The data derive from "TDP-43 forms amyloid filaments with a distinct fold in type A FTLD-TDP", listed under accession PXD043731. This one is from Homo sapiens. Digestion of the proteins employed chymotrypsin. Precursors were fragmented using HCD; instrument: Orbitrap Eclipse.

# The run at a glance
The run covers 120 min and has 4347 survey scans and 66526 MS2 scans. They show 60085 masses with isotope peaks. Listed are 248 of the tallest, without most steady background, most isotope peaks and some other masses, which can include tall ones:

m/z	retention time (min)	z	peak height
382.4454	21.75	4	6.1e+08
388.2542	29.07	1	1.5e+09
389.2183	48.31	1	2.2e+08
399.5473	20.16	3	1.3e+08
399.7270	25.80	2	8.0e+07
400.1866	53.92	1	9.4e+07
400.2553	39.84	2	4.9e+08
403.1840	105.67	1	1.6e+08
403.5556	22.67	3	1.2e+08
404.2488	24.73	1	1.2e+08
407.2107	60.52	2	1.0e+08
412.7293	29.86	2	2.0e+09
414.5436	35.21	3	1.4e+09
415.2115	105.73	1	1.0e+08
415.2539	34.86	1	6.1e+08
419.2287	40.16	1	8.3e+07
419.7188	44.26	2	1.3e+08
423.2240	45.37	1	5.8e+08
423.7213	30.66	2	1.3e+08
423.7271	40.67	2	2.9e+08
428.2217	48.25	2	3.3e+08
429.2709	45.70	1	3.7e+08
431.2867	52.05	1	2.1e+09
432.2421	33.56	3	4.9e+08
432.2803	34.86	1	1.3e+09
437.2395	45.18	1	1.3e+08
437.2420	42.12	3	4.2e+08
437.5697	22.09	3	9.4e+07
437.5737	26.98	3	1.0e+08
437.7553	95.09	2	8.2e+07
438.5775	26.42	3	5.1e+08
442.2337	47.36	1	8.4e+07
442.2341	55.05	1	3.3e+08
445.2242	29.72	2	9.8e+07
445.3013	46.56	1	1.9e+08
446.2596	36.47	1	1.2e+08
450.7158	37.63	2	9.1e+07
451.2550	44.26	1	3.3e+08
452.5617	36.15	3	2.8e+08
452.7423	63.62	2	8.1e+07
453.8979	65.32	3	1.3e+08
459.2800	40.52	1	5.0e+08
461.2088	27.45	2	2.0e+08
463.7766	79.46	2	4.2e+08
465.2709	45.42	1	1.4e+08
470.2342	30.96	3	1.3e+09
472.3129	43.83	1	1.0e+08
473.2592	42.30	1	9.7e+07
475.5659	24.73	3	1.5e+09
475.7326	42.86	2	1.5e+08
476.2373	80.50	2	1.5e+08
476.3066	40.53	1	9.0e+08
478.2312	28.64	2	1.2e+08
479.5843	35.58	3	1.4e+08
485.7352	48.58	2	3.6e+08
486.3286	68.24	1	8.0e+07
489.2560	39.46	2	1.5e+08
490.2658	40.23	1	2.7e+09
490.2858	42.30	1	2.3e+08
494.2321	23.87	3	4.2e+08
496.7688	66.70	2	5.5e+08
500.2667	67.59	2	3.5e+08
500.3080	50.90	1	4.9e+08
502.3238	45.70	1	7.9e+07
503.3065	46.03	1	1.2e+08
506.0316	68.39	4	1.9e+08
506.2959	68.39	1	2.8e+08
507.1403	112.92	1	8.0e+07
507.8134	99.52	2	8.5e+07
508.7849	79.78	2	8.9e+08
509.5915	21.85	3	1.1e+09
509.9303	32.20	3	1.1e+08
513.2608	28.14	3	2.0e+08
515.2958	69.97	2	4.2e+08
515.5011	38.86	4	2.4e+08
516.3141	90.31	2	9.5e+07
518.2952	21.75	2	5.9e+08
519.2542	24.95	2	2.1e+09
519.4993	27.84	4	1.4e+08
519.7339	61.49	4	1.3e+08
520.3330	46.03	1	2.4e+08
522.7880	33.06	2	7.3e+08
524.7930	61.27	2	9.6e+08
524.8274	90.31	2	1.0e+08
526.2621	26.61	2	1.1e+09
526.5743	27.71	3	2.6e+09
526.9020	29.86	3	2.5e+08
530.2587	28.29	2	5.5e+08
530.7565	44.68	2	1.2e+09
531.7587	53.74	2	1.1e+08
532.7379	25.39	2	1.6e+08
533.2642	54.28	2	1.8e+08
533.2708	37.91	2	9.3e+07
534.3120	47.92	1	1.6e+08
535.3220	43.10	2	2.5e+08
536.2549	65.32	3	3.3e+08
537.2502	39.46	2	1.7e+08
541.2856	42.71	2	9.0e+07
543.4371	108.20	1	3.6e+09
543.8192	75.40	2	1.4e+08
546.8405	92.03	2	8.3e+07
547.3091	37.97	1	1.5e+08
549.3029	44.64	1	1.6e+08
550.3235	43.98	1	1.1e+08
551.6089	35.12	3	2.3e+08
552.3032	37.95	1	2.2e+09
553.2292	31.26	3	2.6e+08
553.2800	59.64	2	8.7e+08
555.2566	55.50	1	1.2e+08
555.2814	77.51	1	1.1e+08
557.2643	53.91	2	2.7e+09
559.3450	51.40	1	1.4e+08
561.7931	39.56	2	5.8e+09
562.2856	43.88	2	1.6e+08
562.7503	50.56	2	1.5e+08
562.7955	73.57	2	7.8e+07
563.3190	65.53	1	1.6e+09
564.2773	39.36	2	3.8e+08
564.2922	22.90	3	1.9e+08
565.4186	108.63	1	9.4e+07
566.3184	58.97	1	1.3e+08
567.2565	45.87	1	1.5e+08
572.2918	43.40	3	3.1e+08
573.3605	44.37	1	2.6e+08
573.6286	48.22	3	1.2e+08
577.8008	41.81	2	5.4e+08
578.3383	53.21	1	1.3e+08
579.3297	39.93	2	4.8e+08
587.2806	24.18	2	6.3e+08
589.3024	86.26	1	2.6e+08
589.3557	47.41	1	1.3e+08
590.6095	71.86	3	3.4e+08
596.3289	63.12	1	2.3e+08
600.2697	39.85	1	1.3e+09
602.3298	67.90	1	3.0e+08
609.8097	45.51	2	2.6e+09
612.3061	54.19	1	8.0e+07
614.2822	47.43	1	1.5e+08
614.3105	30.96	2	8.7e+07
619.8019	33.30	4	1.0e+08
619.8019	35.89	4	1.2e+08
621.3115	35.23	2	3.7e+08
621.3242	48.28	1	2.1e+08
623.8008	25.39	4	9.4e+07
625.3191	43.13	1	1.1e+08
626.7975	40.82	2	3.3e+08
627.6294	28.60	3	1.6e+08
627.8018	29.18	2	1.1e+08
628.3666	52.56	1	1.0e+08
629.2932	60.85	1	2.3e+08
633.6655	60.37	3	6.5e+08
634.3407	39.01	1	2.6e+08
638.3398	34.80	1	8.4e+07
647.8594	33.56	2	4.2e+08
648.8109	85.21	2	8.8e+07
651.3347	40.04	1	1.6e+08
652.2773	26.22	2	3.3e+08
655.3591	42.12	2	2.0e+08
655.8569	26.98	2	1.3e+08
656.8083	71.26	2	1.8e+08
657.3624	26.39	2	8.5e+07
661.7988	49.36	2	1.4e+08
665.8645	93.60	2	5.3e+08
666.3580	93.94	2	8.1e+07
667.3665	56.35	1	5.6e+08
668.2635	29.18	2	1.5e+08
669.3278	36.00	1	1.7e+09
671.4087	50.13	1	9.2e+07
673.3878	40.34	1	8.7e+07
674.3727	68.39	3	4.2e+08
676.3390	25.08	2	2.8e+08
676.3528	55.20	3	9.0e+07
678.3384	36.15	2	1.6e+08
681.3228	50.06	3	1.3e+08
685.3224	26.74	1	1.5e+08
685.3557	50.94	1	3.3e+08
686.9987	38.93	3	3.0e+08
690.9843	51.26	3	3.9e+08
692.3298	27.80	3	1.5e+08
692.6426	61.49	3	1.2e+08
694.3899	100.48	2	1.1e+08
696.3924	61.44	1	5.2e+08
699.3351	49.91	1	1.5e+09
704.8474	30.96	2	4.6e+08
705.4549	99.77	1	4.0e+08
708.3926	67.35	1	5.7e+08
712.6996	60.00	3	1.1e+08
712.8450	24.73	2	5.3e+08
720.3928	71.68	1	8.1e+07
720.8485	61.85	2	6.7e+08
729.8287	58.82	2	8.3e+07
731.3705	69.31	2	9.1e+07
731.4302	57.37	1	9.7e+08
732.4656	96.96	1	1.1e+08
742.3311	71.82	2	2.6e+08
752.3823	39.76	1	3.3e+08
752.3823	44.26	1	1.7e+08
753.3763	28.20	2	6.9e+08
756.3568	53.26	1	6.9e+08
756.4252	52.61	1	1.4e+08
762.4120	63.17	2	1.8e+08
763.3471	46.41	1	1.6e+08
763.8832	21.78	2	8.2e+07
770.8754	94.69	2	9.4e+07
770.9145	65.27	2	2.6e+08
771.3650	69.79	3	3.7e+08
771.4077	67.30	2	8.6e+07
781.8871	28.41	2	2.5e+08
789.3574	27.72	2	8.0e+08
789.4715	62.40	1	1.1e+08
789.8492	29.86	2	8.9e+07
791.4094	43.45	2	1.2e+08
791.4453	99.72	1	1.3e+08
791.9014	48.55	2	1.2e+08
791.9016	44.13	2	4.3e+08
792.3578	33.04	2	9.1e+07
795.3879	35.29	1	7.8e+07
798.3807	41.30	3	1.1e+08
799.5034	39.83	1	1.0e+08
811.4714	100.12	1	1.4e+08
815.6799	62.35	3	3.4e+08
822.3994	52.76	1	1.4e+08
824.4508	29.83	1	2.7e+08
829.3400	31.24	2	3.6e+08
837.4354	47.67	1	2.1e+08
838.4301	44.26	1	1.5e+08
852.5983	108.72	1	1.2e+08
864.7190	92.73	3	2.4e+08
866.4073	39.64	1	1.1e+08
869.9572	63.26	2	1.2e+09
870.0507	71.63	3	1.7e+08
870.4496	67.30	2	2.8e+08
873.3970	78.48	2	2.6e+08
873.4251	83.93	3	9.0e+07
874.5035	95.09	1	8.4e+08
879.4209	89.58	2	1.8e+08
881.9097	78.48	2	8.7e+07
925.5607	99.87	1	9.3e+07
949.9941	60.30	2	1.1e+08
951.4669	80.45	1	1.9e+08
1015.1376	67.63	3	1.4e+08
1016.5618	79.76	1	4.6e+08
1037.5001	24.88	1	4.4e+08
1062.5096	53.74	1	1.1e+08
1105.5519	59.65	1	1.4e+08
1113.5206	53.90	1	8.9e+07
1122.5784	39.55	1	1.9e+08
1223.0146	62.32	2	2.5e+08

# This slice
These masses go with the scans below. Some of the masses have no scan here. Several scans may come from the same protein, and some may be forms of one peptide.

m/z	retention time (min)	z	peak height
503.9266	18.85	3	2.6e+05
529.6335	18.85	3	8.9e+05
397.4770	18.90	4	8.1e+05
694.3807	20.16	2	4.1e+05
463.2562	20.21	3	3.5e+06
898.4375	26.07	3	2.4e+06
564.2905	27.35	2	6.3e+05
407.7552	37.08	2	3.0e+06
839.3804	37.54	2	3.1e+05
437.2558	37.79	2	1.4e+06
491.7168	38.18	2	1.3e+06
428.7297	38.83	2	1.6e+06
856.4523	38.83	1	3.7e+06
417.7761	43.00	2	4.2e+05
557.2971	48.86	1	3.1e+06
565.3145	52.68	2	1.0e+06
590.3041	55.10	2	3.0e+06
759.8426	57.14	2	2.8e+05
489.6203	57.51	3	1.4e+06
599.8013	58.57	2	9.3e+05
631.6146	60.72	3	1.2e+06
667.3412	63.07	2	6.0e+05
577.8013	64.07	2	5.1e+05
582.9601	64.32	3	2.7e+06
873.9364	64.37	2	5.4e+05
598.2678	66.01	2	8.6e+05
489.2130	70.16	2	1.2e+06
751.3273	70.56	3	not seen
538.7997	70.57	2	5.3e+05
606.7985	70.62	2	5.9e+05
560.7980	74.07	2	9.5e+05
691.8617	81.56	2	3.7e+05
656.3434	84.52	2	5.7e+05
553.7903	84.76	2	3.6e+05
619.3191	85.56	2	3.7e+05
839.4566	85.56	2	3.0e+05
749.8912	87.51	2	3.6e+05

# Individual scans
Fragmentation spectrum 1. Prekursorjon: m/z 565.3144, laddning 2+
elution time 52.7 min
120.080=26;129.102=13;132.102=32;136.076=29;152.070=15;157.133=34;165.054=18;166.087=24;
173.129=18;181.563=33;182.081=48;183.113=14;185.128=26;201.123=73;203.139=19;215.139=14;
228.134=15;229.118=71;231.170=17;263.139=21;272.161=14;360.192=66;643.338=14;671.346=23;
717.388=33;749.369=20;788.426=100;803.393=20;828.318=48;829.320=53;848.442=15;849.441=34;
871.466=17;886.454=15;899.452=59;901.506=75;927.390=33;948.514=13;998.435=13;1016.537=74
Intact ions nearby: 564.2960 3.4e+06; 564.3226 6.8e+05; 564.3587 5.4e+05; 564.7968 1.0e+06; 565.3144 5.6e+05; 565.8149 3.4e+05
Candidate: IDIADRSQVL [0.99]
Source protein: Phosphatidylinositol transfer protein alpha isoform (PITPNA, Q00169)
Labelled peaks: y7 (788.43), y8 (901.51), y9 (1016.54), a2 (201.12), b2 (229.12), b8 (899.45), int. IA-CO (157.13), y6 (717.39), y1 (132.10), int. IA (185.13), y2 (231.17), a8 (871.47), int. QV (228.13)

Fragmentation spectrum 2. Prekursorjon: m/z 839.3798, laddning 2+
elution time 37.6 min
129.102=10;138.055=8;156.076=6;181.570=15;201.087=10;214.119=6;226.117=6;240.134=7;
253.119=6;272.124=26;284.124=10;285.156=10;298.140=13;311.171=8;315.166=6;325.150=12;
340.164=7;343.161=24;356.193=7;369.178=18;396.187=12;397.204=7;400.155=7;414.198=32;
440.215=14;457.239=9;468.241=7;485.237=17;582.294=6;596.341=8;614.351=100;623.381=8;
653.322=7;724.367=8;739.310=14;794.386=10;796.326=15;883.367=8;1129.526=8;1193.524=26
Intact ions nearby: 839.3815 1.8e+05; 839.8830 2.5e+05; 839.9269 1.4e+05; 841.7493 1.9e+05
Candidate: AEAAAAPAAASGPNQM[+15.9949]SF [0.99]
Source protein: ATP synthase F(1) complex subunit delta, mitochondrial (ATP5F1D, P30049)
Labelled peaks: b5 (414.20), y12 (1193.52), b3 (272.12), b4 (343.16), b6 (485.24), y7 (796.33), y6 (739.31), b5-H2O (396.19), b4-H2O (325.15), int. AAAA (285.16), b2 (201.09), a6 (457.24), int. AAAP (311.17), b9 (724.37), y12-CH4SO (1129.53), y8 (883.37), b8 (653.32), y3 (400.16), int. PNQ (340.16), int. AAP (240.13), b7 (582.29), a4 (315.17), y2 (253.12), int. AAA (214.12)

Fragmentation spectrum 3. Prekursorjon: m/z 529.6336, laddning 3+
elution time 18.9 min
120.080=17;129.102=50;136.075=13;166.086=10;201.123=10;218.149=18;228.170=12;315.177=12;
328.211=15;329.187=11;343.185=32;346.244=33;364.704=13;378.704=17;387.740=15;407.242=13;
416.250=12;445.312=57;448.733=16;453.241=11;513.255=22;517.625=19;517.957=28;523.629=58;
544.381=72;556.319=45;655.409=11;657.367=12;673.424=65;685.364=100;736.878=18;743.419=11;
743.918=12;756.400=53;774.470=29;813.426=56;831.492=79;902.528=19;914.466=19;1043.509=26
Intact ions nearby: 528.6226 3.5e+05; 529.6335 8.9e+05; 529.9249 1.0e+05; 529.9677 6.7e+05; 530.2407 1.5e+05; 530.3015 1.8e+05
Candidate: TGRIQEAGTEVVKAK [0.99]
Source protein: Malate dehydrogenase, mitochondrial (MDH2, P40926)
Labelled peaks: b6 (685.36), y8 (831.49), y5 (544.38), y6 (673.42), parent-H2O+++ (523.63), y4 (445.31), b8 (813.43), b7 (756.40), y1-H2O (129.10), b5 (556.32), y3 (346.24), b6++ (343.19), y7 (774.47), b10 (1043.51), b10-H2O++ (513.26), b9 (914.47), y9 (902.53), y2 (218.15), b7++ (378.70), b9-H2O++ (448.73), y6-H2O++ (328.21), y7++ (387.74), y8-H2O++ (407.24), a6 (657.37), y14++ isotope (743.92), b3 (315.18), y8++ (416.25), int. VK (228.17), y6-H2O (655.41), y14++ (743.42), y2-NH3 (201.12)

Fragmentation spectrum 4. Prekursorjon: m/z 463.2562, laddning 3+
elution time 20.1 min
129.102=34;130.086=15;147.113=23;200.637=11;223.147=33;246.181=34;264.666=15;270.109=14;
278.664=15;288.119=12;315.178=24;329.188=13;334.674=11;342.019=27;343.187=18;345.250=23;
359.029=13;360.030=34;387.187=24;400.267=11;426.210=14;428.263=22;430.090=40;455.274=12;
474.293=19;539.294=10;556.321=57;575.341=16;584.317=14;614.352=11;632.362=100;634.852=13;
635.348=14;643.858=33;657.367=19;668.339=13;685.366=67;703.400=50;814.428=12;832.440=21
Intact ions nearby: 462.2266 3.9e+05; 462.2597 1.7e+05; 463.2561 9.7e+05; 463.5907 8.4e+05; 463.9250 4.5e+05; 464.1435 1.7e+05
Against scan 3, the neutral mass is about 199.13 Da lighter. The peaks in common include that scan's b3, b5, b6 and b6++. Shifted by that mass: that scan's y3 to 147.11 (y1 here), y4 to 246.18 (y2 here), y5 to 345.25 (y3 here), y6 to 474.29 (y4 here), y7 to 575.34 (y5 here).
Candidate: TGRIQEAGTEVVK [0.99]
Source protein: Malate dehydrogenase, mitochondrial (MDH2, P40926)
Labelled peaks: y6 (632.36), b6 (685.37), b5 (556.32), y7 (703.40), y1-H2O (129.10), y2 (246.18), y12++ (643.86), int. GTEV (387.19), b3 (315.18), y1 (147.11), y3 (345.25), b4 (428.26), y8 (832.44), y4 (474.29), a6 (657.37), b6++ (343.19), y5 (575.34), b5++ (278.66), y1-NH3 (130.09), int. GTE-H2O (270.11), y12-NH3++ (635.35), y12-H2O++ (634.85), b6-NH3 (668.34), int. GRIQ (455.27), int. GTE (288.12), y8-H2O (814.43), a4 (400.27), y6-H2O (614.35), b6-NH3++ (334.67), b5-NH3 (539.29)

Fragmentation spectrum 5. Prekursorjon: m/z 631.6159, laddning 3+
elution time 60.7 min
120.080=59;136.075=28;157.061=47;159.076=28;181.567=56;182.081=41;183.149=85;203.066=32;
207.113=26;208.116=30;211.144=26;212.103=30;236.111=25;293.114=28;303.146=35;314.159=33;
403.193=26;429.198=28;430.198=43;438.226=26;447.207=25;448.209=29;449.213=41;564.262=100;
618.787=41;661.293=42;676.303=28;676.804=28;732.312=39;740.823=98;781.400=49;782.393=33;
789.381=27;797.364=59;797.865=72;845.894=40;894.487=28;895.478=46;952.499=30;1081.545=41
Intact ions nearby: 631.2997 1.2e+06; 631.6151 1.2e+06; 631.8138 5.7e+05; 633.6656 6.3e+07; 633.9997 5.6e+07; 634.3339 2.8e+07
Candidate: SDPLEDFGNEKTQEHF [0.99]
Source protein: Protein phosphatase 3 catalytic subunit alpha (PPP3CA, Q08209)
Labelled peaks: y14+++ (564.26), y12++ (740.82), y13++ isotope (797.87), F immonium (120.08), y13++ (797.36), y5 (661.29), y10++ (618.79), y14++ (845.89), y12-NH3++ (732.31), y2 (303.15), b2 (203.07), y11++ isotope (676.80), y11++ (676.30), y6 (789.38)

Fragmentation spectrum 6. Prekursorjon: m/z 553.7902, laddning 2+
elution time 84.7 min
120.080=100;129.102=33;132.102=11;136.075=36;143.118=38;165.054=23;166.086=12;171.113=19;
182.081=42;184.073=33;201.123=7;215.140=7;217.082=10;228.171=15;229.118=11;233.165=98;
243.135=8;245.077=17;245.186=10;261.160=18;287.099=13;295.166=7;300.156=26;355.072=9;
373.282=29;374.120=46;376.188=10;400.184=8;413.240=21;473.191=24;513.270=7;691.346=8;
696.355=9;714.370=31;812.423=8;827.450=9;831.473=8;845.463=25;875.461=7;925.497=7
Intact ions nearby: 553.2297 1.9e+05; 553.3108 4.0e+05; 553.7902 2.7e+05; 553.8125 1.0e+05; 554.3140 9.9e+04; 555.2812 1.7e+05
Candidate: AVELLDGNLY [0.99]
Source protein: Neurexin-3 (NRXN3, Q9Y4C0)
Labelled peaks: y1 (182.08), a2 (143.12), Y immonium (136.08), b3 (300.16), b4 (413.24), b2 (171.11), int. DGN (287.10), b8 (812.42), int. LDGN (400.18), y2 (295.17), b9 (925.50)

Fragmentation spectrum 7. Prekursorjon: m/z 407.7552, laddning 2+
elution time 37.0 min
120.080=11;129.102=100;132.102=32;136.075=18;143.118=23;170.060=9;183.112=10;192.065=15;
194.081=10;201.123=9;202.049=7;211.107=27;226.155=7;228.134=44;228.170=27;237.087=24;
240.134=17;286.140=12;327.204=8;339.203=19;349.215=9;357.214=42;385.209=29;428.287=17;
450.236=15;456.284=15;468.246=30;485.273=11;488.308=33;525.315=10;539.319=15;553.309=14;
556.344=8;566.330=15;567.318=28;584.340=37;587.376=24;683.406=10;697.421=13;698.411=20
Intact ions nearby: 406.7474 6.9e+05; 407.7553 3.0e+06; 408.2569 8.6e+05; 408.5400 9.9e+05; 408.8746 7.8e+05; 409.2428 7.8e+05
Candidate: VQVKEVL [0.98]
Source protein: Serine/threonine-protein phosphatase 5 (PPP5C, P53041)
Labelled peaks: b2 (228.13), int. VKE (357.21), b5 (584.34), y4 (488.31), y1 (132.10), b5-NH3 (567.32), b2-NH3 (211.11), y5 (587.38), y6-NH3 (698.41), int. VKE-H2O (339.20), int. VKEV (456.28), b5-H2O (566.33), y6-H2O (697.42), int. QVKE (485.27), b6 (683.41), y6-H2O++ (349.22), a5 (556.34), b3 (327.20)

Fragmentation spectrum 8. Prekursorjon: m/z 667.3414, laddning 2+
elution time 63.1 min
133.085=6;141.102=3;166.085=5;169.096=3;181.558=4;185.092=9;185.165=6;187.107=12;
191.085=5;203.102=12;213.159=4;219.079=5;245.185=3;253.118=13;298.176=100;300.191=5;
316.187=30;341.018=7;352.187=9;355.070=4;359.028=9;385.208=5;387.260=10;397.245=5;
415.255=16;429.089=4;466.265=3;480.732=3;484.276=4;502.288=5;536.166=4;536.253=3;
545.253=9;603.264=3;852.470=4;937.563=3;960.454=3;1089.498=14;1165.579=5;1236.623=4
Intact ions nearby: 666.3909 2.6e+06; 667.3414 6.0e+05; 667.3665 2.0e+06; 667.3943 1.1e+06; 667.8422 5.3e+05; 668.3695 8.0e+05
Candidate: PATTGRNFDEIL [0.85]
Source protein: Peroxiredoxin-6 (PRDX6, P30041)
Labelled peaks: b10 (1089.50), b10++ (545.25), y10 (1165.58), y11 (1236.62), a2 (141.10), y2 (245.19), b2 (169.10), b9 (960.45), b9++ (480.73), b10-H2O++ (536.25)

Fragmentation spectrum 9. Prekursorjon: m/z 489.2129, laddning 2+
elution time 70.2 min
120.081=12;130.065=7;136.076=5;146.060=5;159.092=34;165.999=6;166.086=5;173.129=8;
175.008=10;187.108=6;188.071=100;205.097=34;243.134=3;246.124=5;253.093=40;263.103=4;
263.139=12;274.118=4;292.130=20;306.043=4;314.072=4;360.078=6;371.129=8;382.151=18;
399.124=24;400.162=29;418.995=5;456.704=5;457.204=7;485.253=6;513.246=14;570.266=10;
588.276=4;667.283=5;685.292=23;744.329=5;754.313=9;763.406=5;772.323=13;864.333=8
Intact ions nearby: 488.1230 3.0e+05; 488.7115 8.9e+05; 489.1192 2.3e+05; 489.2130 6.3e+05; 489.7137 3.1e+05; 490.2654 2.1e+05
Candidate: HDFLGDSW as its M+1 isotope [0.99]
Source protein: Peroxiredoxin-6 (PRDX6, P30041)
Labelled peaks: b2 (253.09), y1 (205.10), W immonium (159.09), b3 (400.16), b6 (685.29), y2 (292.13), b3-H2O (382.15), b4 (513.25), b7 (772.32), F immonium (120.08), b5 (570.27), b7-H2O (754.31), a4 (485.25), b6-H2O (667.28), a7 (744.33), y2-H2O (274.12), int. DF (263.10)

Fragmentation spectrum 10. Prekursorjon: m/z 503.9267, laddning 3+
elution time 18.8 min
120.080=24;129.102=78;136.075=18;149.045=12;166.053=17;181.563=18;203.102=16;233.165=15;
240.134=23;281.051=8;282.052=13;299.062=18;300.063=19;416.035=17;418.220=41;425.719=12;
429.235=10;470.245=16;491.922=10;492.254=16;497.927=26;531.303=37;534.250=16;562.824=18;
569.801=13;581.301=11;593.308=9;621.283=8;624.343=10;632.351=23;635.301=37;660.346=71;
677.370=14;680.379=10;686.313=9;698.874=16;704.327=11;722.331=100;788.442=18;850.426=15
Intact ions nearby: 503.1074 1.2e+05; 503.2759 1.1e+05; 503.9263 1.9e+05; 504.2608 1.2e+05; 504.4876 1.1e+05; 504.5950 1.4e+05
Candidate: RNFLEKSTERET [0.99]
Source protein: V-type proton ATPase subunit H (ATP6V1H, Q9UI12)
Labelled peaks: y6 (722.33), b5 (660.35), b3 (418.22), b4 (531.30), y5 (635.30), parent-H2O+++ (497.93), F immonium (120.08), a5 (632.35), b6 (788.44), y4 (534.25), y7 (850.43), y7++ (425.72), y6-H2O (704.33), b7-H2O++ (429.24)

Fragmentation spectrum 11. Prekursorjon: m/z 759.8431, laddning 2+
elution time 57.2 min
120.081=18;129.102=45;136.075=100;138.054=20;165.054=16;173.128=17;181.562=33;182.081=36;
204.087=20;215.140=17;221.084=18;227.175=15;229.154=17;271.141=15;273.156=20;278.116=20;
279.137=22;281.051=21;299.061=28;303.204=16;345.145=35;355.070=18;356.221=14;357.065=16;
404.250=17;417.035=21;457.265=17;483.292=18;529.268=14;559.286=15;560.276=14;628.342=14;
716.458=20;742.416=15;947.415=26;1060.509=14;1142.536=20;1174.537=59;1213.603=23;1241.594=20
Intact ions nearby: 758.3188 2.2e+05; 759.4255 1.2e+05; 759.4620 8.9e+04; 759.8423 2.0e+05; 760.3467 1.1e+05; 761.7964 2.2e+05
Candidate: GKELMEGSDLNYY [0.90]
Source protein: V-type proton ATPase subunit H (ATP6V1H, Q9UI12)
Labelled peaks: Y immonium (136.08), b11 (1174.54), y1 (182.08), y2 (345.15), b9 (947.42), b5 (559.29), b10 (1060.51)

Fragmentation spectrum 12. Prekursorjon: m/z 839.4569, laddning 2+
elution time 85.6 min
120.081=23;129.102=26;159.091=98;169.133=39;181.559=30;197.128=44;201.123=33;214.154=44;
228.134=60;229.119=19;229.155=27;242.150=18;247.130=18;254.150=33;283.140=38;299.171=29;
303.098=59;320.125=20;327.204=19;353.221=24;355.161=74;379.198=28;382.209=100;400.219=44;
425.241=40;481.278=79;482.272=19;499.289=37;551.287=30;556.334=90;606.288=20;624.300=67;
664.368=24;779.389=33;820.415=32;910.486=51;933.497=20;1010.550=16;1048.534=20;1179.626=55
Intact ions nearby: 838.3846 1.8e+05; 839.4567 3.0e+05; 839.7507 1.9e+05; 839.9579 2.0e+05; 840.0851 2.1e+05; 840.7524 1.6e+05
Candidate: VQATVPATPEQPVLDL [0.90]
Source protein: Putative cytochrome b-c1 complex subunit Rieske-like protein 1 (UQCRFS1P1, P0C7P4) (or a close relative)
Labelled peaks: b4-H2O (382.21), y5 (556.33), b5-H2O (481.28), int. PEQ (355.16), int. PATPEQ (624.30), b2 (228.13), y11 (1179.63), y8 (910.49), b4 (400.22), int. PVLD (425.24), b5 (499.29), int. PEQPV (551.29), b3 (299.17), int. PEQPVL (664.37), y2-H2O (229.12), y2 (247.13)

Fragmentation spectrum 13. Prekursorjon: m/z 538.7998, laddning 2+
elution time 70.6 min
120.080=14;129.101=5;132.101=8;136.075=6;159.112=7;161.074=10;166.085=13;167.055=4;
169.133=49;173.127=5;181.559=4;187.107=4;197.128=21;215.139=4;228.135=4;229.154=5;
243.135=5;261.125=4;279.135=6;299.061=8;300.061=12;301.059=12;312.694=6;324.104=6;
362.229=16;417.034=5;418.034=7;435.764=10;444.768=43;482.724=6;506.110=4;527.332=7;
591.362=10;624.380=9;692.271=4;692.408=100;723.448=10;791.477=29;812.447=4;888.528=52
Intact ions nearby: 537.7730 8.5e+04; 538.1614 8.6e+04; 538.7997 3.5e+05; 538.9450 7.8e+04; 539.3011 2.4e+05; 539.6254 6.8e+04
Candidate: GMPVTARVVF [0.99]
Source protein: Peroxiredoxin-6 (PRDX6, P30041)
Labelled peaks: y6 (692.41), y8 (888.53), int. PV-CO (169.13), y8++ (444.77), y7 (791.48), int. PV (197.13), F immonium (120.08), y1 (166.09), y8-H2O++ (435.76), y5 (591.36), a2 (161.07), int. PVTARV (624.38), b8 (812.45)

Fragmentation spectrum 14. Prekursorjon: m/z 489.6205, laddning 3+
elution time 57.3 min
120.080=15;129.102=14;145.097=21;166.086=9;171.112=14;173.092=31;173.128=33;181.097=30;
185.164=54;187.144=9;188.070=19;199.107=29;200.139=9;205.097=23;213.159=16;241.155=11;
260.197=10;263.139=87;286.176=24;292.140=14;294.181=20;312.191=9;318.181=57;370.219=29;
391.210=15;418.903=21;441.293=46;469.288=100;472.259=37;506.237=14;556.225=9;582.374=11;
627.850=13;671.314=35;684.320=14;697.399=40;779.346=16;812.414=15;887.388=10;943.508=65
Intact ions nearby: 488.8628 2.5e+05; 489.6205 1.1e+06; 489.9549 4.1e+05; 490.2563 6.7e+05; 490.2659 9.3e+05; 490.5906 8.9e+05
Candidate: VLPTIPEEEAKKL [0.85]
Source protein: Peroxiredoxin-6 (PRDX6, P30041)
Labelled peaks: y8 (943.51), a2 (185.16), y8++ (472.26), y5-NH3++ (286.18), y11+++ (418.90), int. LPT-H2O (294.18), b2 (213.16), int. PEEEAK (684.32), y11++ (627.85), y2 (260.20), int. PEEEA (556.23), int. LPT (312.19)

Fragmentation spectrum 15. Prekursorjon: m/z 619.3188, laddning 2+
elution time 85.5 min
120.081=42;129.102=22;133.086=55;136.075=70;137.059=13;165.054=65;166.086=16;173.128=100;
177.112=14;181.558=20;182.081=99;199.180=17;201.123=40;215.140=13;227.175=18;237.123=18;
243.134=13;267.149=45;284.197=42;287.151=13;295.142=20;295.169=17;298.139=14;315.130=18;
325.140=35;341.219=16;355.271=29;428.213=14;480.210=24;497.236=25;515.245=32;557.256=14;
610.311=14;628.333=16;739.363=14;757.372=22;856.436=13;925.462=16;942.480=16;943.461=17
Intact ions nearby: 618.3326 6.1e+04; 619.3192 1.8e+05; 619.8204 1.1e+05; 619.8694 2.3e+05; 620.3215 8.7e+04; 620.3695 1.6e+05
Candidate: SIGQEIEVSLY [0.99]
Source protein: Vesicle-fusing ATPase (NSF, P46459)
Labelled peaks: a2 (173.13), y1 (182.08), Y immonium (136.08), b2 (201.12), b5 (515.25), b5-H2O (497.24), b7 (757.37), int. GQE (315.13), y2 (295.17), b9 (943.46), b9-H2O (925.46), b6 (628.33), b7-H2O (739.36), int. IGQE (428.21), y5 (610.31), int. EI (243.13), int. EI-CO (215.14), b8 (856.44)

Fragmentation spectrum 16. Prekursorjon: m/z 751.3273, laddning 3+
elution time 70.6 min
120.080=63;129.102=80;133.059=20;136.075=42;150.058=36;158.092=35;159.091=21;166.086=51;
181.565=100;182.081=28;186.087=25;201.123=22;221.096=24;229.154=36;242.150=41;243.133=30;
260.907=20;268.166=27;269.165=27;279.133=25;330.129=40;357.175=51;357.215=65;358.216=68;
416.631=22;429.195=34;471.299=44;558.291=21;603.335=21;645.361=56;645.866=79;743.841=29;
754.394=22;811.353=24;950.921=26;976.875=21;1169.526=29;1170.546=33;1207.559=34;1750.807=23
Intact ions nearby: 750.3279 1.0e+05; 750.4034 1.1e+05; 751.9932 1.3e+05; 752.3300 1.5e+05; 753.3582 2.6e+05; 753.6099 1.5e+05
Candidate: no reliable match

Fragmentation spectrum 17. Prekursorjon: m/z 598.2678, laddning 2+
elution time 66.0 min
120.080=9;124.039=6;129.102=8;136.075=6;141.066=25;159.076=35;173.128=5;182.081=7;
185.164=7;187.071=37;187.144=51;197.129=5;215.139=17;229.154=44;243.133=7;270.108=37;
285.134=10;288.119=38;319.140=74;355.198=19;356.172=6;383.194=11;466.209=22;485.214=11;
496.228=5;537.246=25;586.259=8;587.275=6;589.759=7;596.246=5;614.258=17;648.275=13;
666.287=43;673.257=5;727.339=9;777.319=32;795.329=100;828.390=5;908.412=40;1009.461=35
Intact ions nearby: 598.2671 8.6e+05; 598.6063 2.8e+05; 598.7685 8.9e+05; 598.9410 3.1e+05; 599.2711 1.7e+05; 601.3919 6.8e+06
Candidate: GETLEEAFHY [0.99]
Source protein: Gamma-adducin (ADD3, Q9UEY8)
Labelled peaks: y6 (795.33), y2 (319.14), int. TL-CO (187.14), y5 (666.29), y7 (908.41), b3 (288.12), b2 (187.07), b3-H2O (270.11), y8 (1009.46), a2 (159.08), y6-H2O (777.32), y4 (537.25), y3 (466.21), int. TL (215.14), y5-H2O (648.28), b4-H2O (383.19), int. EAFH (485.21), int. FH (285.13), F immonium (120.08), y1 (182.08), int. LE (243.13), Y immonium (136.08), int. AFH (356.17), y8-H2O++ (496.23), int. TL-H2O (197.13)

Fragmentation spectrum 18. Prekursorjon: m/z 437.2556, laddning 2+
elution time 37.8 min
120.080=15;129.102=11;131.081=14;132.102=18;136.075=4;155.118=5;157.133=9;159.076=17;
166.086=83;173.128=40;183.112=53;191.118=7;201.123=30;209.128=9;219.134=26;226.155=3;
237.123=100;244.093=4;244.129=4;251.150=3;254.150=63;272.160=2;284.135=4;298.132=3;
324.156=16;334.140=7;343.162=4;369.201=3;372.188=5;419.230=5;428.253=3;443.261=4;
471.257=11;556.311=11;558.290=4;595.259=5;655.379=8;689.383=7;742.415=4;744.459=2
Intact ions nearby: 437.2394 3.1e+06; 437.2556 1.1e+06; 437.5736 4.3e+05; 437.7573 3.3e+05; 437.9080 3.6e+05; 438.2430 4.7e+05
Candidate: ALKDGAVSL [0.95]
Source protein: Neurexin-3 (NRXN3, Q9Y4C0)
Labelled peaks: y2-H2O (201.12), y2 (219.13), y1 (132.10), b6 (556.31), a2 (157.13), b7 (655.38), y7 (689.38), b8 (742.42), b4 (428.25)

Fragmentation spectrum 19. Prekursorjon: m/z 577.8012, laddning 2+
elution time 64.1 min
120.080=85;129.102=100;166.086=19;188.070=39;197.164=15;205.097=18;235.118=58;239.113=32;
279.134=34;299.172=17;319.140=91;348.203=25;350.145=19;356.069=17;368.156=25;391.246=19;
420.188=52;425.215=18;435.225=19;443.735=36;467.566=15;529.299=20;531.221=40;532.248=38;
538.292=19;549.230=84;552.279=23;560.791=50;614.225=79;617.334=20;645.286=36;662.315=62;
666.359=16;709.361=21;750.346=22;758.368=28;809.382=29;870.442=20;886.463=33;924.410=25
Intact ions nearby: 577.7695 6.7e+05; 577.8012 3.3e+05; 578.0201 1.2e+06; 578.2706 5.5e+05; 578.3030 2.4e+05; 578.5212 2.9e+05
Candidate: GVQPAQQLQW [0.90]
Source protein: Stromal membrane-associated protein 2 (SMAP2, Q8WU79)
Labelled peaks: a2 (129.10), b7 (709.36), y7 (870.44), y1 (205.10)

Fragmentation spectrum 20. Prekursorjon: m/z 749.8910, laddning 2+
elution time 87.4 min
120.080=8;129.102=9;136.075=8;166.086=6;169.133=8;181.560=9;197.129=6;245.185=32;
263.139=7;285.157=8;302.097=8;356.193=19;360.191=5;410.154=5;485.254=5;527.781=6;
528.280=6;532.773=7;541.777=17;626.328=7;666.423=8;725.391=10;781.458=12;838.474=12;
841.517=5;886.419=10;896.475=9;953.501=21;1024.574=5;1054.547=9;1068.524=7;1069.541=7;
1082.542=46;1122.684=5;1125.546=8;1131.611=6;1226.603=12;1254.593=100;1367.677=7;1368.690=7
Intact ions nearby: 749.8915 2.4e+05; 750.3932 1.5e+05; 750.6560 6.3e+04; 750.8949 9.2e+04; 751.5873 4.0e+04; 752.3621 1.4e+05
Candidate: GDPVTRVLDDGELL [0.99]
Source protein: Vesicle-fusing ATPase (NSF, P46459)
Labelled peaks: b12 (1254.59), y2 (245.19), b9 (953.50), a12 (1226.60), b8 (838.47), b7 (725.39), int. PVTRVL (666.42), b11 (1125.55), int. PV-CO (169.13), int. DGE (302.10), b10 (1068.52), b13 isotope (1368.69), b13 (1367.68), b6 (626.33), int. PV (197.13)

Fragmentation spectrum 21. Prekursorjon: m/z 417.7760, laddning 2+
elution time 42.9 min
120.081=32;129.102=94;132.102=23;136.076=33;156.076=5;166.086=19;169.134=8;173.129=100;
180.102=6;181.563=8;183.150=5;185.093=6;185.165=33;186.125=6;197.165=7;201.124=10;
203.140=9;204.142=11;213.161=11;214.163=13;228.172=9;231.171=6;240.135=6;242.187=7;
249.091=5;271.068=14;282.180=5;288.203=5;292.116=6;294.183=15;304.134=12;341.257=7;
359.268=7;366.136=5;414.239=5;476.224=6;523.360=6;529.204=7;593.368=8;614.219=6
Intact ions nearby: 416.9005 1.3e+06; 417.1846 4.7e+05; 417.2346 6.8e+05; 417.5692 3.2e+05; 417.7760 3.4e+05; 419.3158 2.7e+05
Candidate: KLVTVKF [0.95]
Source protein: Phosphatidylinositol transfer protein alpha isoform (PITPNA, Q00169) (or a close relative)
Labelled peaks: F immonium (120.08), y1 (166.09), y2 (294.18), y5 (593.37), b2 (242.19), b3 (341.26), b5-H2O (523.36)

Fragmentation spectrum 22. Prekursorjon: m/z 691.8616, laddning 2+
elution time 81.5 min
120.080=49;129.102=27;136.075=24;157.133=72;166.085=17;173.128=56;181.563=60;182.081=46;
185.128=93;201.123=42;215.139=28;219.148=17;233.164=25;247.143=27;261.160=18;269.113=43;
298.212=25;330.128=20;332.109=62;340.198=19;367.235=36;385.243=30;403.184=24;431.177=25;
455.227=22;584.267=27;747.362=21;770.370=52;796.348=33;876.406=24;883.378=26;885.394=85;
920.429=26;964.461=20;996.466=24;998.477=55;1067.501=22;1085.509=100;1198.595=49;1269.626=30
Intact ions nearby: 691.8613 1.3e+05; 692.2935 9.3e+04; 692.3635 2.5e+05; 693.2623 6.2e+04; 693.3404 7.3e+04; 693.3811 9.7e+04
Candidate: IALSIDSVEDHLA [0.99]
Source protein: Peroxiredoxin-6 (PRDX6, P30041)
Labelled peaks: y10 (1085.51), b2 (185.13), y8 (885.39), a2 (157.13), int. LS-CO (173.13), y9 (998.48), y7 (770.37), y11 (1198.60), int. LS (201.12), b4-H2O (367.24), b4 (385.24), y12 (1269.63), y5 (584.27), b3 (298.21), int. DSVE (431.18), int. SIDS (403.18), y10-H2O (1067.50), y4 (455.23), y3 (340.20)

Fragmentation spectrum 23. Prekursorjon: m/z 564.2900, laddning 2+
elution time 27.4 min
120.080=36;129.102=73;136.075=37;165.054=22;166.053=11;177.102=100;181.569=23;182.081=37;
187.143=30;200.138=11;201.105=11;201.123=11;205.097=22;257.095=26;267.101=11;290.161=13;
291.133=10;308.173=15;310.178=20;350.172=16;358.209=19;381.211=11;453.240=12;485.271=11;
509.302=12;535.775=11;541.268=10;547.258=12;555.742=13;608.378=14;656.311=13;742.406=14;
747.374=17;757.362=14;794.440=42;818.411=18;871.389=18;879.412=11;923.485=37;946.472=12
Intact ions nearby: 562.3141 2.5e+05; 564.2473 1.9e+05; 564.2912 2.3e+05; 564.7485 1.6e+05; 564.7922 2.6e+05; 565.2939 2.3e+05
Candidate: GFEGEVKAKY [0.99]
Source protein: Serine/threonine-protein phosphatase 5 (PPP5C, P53041)
Labelled peaks: a2 (177.10), y7 (794.44), Y immonium (136.08), y1 (182.08), y8 (923.49), F immonium (120.08), b2 (205.10), y2 (310.18), b8 (818.41), b7 (747.37), y5 (608.38), y8-H2O++ (453.24), y4 (509.30), y9++ (535.78), y3 (381.21), int. KA (200.14)

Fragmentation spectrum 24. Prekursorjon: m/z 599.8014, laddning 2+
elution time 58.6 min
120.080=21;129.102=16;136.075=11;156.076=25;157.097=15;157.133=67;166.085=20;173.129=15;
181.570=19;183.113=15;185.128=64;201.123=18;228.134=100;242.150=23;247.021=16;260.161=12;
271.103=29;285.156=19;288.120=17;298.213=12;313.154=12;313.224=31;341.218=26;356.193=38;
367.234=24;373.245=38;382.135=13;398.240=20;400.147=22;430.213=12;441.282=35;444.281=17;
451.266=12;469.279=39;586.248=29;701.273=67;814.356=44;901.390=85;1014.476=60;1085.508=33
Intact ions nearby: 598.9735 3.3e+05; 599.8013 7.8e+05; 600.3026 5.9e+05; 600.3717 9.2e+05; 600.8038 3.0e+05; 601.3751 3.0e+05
Against scan 22, this peptide measures about 184.12 Da lighter. Recurring here: that scan's b2 and b3. Moved by the same mass: that scan's y3 to 156.08 (y1 here), y4 to 271.10 (y2 here), y5 to 400.15 (y3 here), y7 to 586.25 (y5 here), y8 to 701.27 (y6 here).
Candidate: IALSIDSVEDH [0.99]
Source protein: Peroxiredoxin-6 (PRDX6, P30041)
Labelled peaks: y8 (901.39), a2 (157.13), y6 (701.27), b2 (185.13), y9 (1014.48), y7 (814.36), y10 (1085.51), y5 (586.25), y2 (271.10), y1 (156.08), b4-H2O (367.23), y3 (400.15), int. LS (201.12), int. LS-CO (173.13), int. LS-H2O (183.11), y3-H2O (382.14), b3 (298.21)

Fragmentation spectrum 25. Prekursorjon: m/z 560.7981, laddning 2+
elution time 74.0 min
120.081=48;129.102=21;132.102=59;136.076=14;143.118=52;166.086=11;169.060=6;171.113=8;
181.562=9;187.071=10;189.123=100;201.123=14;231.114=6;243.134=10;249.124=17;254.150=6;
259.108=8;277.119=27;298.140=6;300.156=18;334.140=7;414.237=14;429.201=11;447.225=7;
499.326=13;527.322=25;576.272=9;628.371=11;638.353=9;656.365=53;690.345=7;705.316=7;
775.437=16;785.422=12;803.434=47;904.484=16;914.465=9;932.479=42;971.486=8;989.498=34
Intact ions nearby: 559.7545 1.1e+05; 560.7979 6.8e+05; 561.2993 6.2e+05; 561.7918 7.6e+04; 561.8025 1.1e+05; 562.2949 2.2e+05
Candidate: KVGEIEFEGL [0.99]
Source protein: Gamma-adducin (ADD3, Q9UEY8)
Labelled peaks: y2 (189.12), y1 (132.10), b6 (656.37), F immonium (120.08), b7 (803.43), b8 (932.48), b9 (989.50), int. EF (277.12), b5 (527.32), y3-H2O (300.16), int. EF-CO (249.12), a8 (904.48), a7 (775.44), b4 (414.24), a5 (499.33), b7-H2O (785.42), int. GEIE (429.20), a6 (628.37), int. EI (243.13), int. GE (187.07), b8-H2O (914.47), y5-H2O (576.27), b6-H2O (638.35), y2-H2O (171.11), b9-H2O (971.49), int. EF-H2O (259.11), int. FEG (334.14), y4-H2O (447.23), int. GE-H2O (169.06)

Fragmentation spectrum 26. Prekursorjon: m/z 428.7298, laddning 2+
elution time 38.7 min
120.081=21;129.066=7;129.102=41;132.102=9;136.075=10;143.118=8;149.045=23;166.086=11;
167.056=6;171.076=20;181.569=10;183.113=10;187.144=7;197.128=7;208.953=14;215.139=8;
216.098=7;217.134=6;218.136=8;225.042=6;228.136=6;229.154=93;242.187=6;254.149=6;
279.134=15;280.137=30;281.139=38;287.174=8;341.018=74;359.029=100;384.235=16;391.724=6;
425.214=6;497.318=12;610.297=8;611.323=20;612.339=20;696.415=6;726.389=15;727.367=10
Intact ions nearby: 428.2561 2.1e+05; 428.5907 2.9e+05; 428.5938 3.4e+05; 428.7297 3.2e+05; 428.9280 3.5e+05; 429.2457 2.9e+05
Candidate: GASGGIGQPL [0.90]
Source protein: Malate dehydrogenase, mitochondrial (MDH2, P40926)
Labelled peaks: y2 (229.15), y1 (132.10), b8-H2O (610.30), b3 (216.10), b2 (129.07), b6-H2O (425.21)

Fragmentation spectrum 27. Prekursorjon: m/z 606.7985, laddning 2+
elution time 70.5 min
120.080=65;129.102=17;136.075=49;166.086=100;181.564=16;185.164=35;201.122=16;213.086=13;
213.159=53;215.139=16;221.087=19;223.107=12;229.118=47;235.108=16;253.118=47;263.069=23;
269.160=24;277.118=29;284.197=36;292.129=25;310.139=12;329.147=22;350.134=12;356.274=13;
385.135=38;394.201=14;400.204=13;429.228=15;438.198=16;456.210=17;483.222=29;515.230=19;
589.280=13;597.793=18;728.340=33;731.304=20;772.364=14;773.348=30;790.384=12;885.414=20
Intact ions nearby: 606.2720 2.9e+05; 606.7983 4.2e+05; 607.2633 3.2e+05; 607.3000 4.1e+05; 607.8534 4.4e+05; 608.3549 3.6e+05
Candidate: QEAKDAFLGSF [0.99]
Source protein: Albumin (ALB, P02769, Bos taurus), a common contaminant
Labelled peaks: y1 (166.09), F immonium (120.08), y2 (253.12), b7-NH3 (773.35), y3-H2O (292.13), b3 (329.15), parent-H2O++ (597.79), y2-H2O (235.11), b7-H2O (772.36), y3 (310.14), b7 (790.38)

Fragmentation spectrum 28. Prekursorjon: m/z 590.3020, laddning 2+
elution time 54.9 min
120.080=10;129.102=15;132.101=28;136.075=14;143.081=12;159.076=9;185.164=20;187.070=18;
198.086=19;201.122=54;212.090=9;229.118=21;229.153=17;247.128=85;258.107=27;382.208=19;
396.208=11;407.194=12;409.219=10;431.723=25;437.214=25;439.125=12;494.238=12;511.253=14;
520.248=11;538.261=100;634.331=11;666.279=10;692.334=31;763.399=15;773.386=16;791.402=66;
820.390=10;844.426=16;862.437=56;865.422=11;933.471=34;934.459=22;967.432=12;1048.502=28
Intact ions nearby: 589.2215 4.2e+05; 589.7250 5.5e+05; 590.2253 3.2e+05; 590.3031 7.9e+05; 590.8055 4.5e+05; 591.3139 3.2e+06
Candidate: DIAHTPGVAADL [0.99]
Source protein: Malate dehydrogenase, mitochondrial (MDH2, P40926)
Labelled peaks: b5 (538.26), y2 (247.13), b8 (791.40), b9 (862.44), a2 (201.12), b10 (933.47), b7 (692.33), y1 (132.10), b11 (1048.50), int. AAD (258.11), b9++ (431.72), b4 (437.21), b2 (229.12), int. AD (187.07), b8-H2O (773.39), b9-H2O (844.43), int. PGVAAD (511.25), int. AA (143.08), b8++ (396.21), b5-H2O (520.25), a4 (409.22), int. AD-CO (159.08)

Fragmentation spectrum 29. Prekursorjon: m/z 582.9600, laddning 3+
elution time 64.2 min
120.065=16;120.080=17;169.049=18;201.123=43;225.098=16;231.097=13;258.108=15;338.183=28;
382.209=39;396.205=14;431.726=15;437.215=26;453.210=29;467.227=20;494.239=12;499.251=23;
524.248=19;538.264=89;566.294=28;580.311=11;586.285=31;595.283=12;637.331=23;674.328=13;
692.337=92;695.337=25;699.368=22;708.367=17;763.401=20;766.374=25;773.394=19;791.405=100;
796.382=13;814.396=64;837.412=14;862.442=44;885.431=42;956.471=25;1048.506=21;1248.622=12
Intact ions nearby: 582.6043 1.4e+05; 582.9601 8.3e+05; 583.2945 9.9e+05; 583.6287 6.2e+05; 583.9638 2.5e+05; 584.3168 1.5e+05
Against scan 28, this peptide measures about 567.27 Da heavier. Recurring here: scan 28's b4, b5, b7, b8, b8++, b9, b9++ and b11. Moved by the same mass: scan 28's y1 to 699.37 (y6 here), y2 to 814.40 (y7 here).
Candidate: DIAHTPGVAADLSHIET [0.99]
Source protein: Malate dehydrogenase, mitochondrial (MDH2, P40926)
Labelled peaks: b8 (791.41), b7 (692.34), b5 (538.26), y7 (814.40), b9 (862.44), a2 (201.12), y8 (885.43), y5 (586.29), int. DLSH (453.21), int. LSH (338.18), b4 (437.22), y9 (956.47), y4 (499.25), y6 (699.37), b11 (1048.51), int. SHIE (467.23), b8-H2O (773.39), y1 (120.07), int. SH (225.10), int. AAD (258.11), b9++ (431.73), b8++ (396.21), y7-H2O (796.38), y2-H2O (231.10), b7-H2O (674.33), b13 (1248.62)

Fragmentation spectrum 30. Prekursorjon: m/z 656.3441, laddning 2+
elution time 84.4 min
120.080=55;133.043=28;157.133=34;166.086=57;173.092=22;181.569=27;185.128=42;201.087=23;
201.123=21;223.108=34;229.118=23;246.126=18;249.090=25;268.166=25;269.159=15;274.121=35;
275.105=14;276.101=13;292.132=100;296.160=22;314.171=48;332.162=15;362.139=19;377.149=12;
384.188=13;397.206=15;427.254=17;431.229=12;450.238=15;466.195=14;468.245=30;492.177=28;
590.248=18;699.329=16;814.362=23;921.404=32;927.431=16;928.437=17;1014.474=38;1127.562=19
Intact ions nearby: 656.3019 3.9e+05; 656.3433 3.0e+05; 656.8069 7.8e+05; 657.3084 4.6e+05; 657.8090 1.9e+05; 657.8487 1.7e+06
Compared with scan 22, the neutral mass is about 71.03 Da lighter. Recurring here: that scan's b2. Moved by the same mass: that scan's y3 to 269.16 (y2 here), y4 to 384.19 (y3 here), y7 to 699.33 (y6 here), y8 to 814.36 (y7 here), y9 to 927.43 (y8 here).
Candidate: IALSIDSVEDHL [0.99]
Source protein: Peroxiredoxin-6 (PRDX6, P30041)
Labelled peaks: b2 (185.13), y9 (1014.47), a2 (157.13), y7 (814.36), y10 (1127.56), y8 isotope (928.44), y6 (699.33), y8 (927.43), y2 (269.16), y3 (384.19)

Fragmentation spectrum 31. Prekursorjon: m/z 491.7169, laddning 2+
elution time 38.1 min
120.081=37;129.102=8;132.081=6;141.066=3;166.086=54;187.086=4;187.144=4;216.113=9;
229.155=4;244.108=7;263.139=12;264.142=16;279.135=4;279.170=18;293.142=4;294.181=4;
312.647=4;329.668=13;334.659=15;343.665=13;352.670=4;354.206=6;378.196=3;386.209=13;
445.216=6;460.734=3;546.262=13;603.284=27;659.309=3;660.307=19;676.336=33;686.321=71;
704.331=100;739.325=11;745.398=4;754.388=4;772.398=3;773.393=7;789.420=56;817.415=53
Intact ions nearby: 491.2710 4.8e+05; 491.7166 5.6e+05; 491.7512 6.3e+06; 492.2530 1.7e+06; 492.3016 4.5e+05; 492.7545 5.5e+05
Candidate: GWDQSDKF [0.95]
Source protein: Calcyclin-binding protein (CACYBP, Q9HB71)
Labelled peaks: y1 (166.09), F immonium (120.08), y6 (739.33), a2 (216.11), b2 (244.11), y2 (294.18)

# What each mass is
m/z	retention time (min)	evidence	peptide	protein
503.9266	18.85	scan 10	RNFLEKSTERET	ATP6V1H
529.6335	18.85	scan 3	TGRIQEAGTEVVKAK	MDH2
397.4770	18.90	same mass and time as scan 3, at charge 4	TGRIQEAGTEVVKAK	MDH2
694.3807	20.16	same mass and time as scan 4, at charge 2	TGRIQEAGTEVVK	MDH2
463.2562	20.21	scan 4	TGRIQEAGTEVVK	MDH2
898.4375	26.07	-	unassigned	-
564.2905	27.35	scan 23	GFEGEVKAKY	PPP5C
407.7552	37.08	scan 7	VQVKEVL	PPP5C
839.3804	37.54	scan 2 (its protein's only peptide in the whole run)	AEAAAAPAAASGPNQM[+15.9949]SF	ATP5F1D (rests on one peptide)
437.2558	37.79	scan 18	ALKDGAVSL	NRXN3
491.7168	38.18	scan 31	GWDQSDKF	CACYBP
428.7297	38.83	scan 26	GASGGIGQPL	MDH2
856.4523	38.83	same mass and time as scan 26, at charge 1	GASGGIGQPL	MDH2
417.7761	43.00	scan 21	KLVTVKF	PITPNA (or a close relative)
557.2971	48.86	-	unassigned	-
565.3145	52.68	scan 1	IDIADRSQVL	PITPNA
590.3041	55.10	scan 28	DIAHTPGVAADL	MDH2
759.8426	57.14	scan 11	GKELMEGSDLNYY	ATP6V1H
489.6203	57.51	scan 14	VLPTIPEEEAKKL	PRDX6
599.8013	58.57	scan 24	IALSIDSVEDH	PRDX6
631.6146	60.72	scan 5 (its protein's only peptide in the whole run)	SDPLEDFGNEKTQEHF	PPP3CA (rests on one peptide)
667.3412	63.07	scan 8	PATTGRNFDEIL	PRDX6
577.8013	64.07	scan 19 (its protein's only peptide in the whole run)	GVQPAQQLQW	SMAP2 (rests on one peptide)
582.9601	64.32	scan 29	DIAHTPGVAADLSHIET	MDH2
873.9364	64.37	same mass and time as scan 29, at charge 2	DIAHTPGVAADLSHIET	MDH2
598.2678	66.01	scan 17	GETLEEAFHY	ADD3
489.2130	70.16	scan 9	HDFLGDSW as its M+1 isotope	PRDX6
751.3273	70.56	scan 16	unassigned	-
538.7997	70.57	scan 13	GMPVTARVVF	PRDX6
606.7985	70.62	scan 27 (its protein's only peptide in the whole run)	QEAKDAFLGSF	ALB of Bos taurus, a contaminant (rests on one peptide)
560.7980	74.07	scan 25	KVGEIEFEGL	ADD3
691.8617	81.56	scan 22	IALSIDSVEDHLA	PRDX6
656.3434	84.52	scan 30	IALSIDSVEDHL	PRDX6
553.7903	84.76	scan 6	AVELLDGNLY	NRXN3
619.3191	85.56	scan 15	SIGQEIEVSLY	NSF
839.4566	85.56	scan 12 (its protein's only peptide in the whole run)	VQATVPATPEQPVLDL	UQCRFS1P1 (or a close relative) (rests on one peptide)
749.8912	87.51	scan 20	GDPVTRVLDDGELL	NSF

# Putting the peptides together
- Scans 1 and 21: 2 peptides of Phosphatidylinositol transfer protein alpha isoform (PITPNA, Q00169). These scans cover residues 141-150 and 194-200 of its 270 residues. 1 of the peptides could also come from a close relative.
- Scans 3, 4, 26, 28 and 29: 5 peptides of Malate dehydrogenase, mitochondrial (MDH2, P40926). These scans cover residues 31-40, 57-73 and 227-241 of its 338 residues.
- Scans 6 and 18: 2 peptides of Neurexin-3 (NRXN3, Q9Y4C0). These scans cover residues 309-317 and 509-518 of its 1643 residues.
- Scans 7 and 23: 2 peptides of Serine/threonine-protein phosphatase 5 (PPP5C, P53041). These scans cover residues 214-220 and 314-323 of its 499 residues.
- Scans 8, 9, 13, 14, 22, 24 and 30: 7 peptides of Peroxiredoxin-6 (PRDX6, P30041). These scans cover residues 26-33, 69-81, 126-135, 150-161 and 189-201 of its 224 residues.
- Scans 10 and 11: 2 peptides of V-type proton ATPase subunit H (ATP6V1H, Q9UI12). These scans cover residues 152-164 and 290-301 of its 483 residues.
- Scans 15 and 20: 2 peptides of Vesicle-fusing ATPase (NSF, P46459). These scans cover residues 73-83 and 511-524 of its 744 residues.
- Scans 17 and 25: 2 peptides of Gamma-adducin (ADD3, Q9UEY8). These scans cover residues 300-309 and 365-374 of its 706 residues.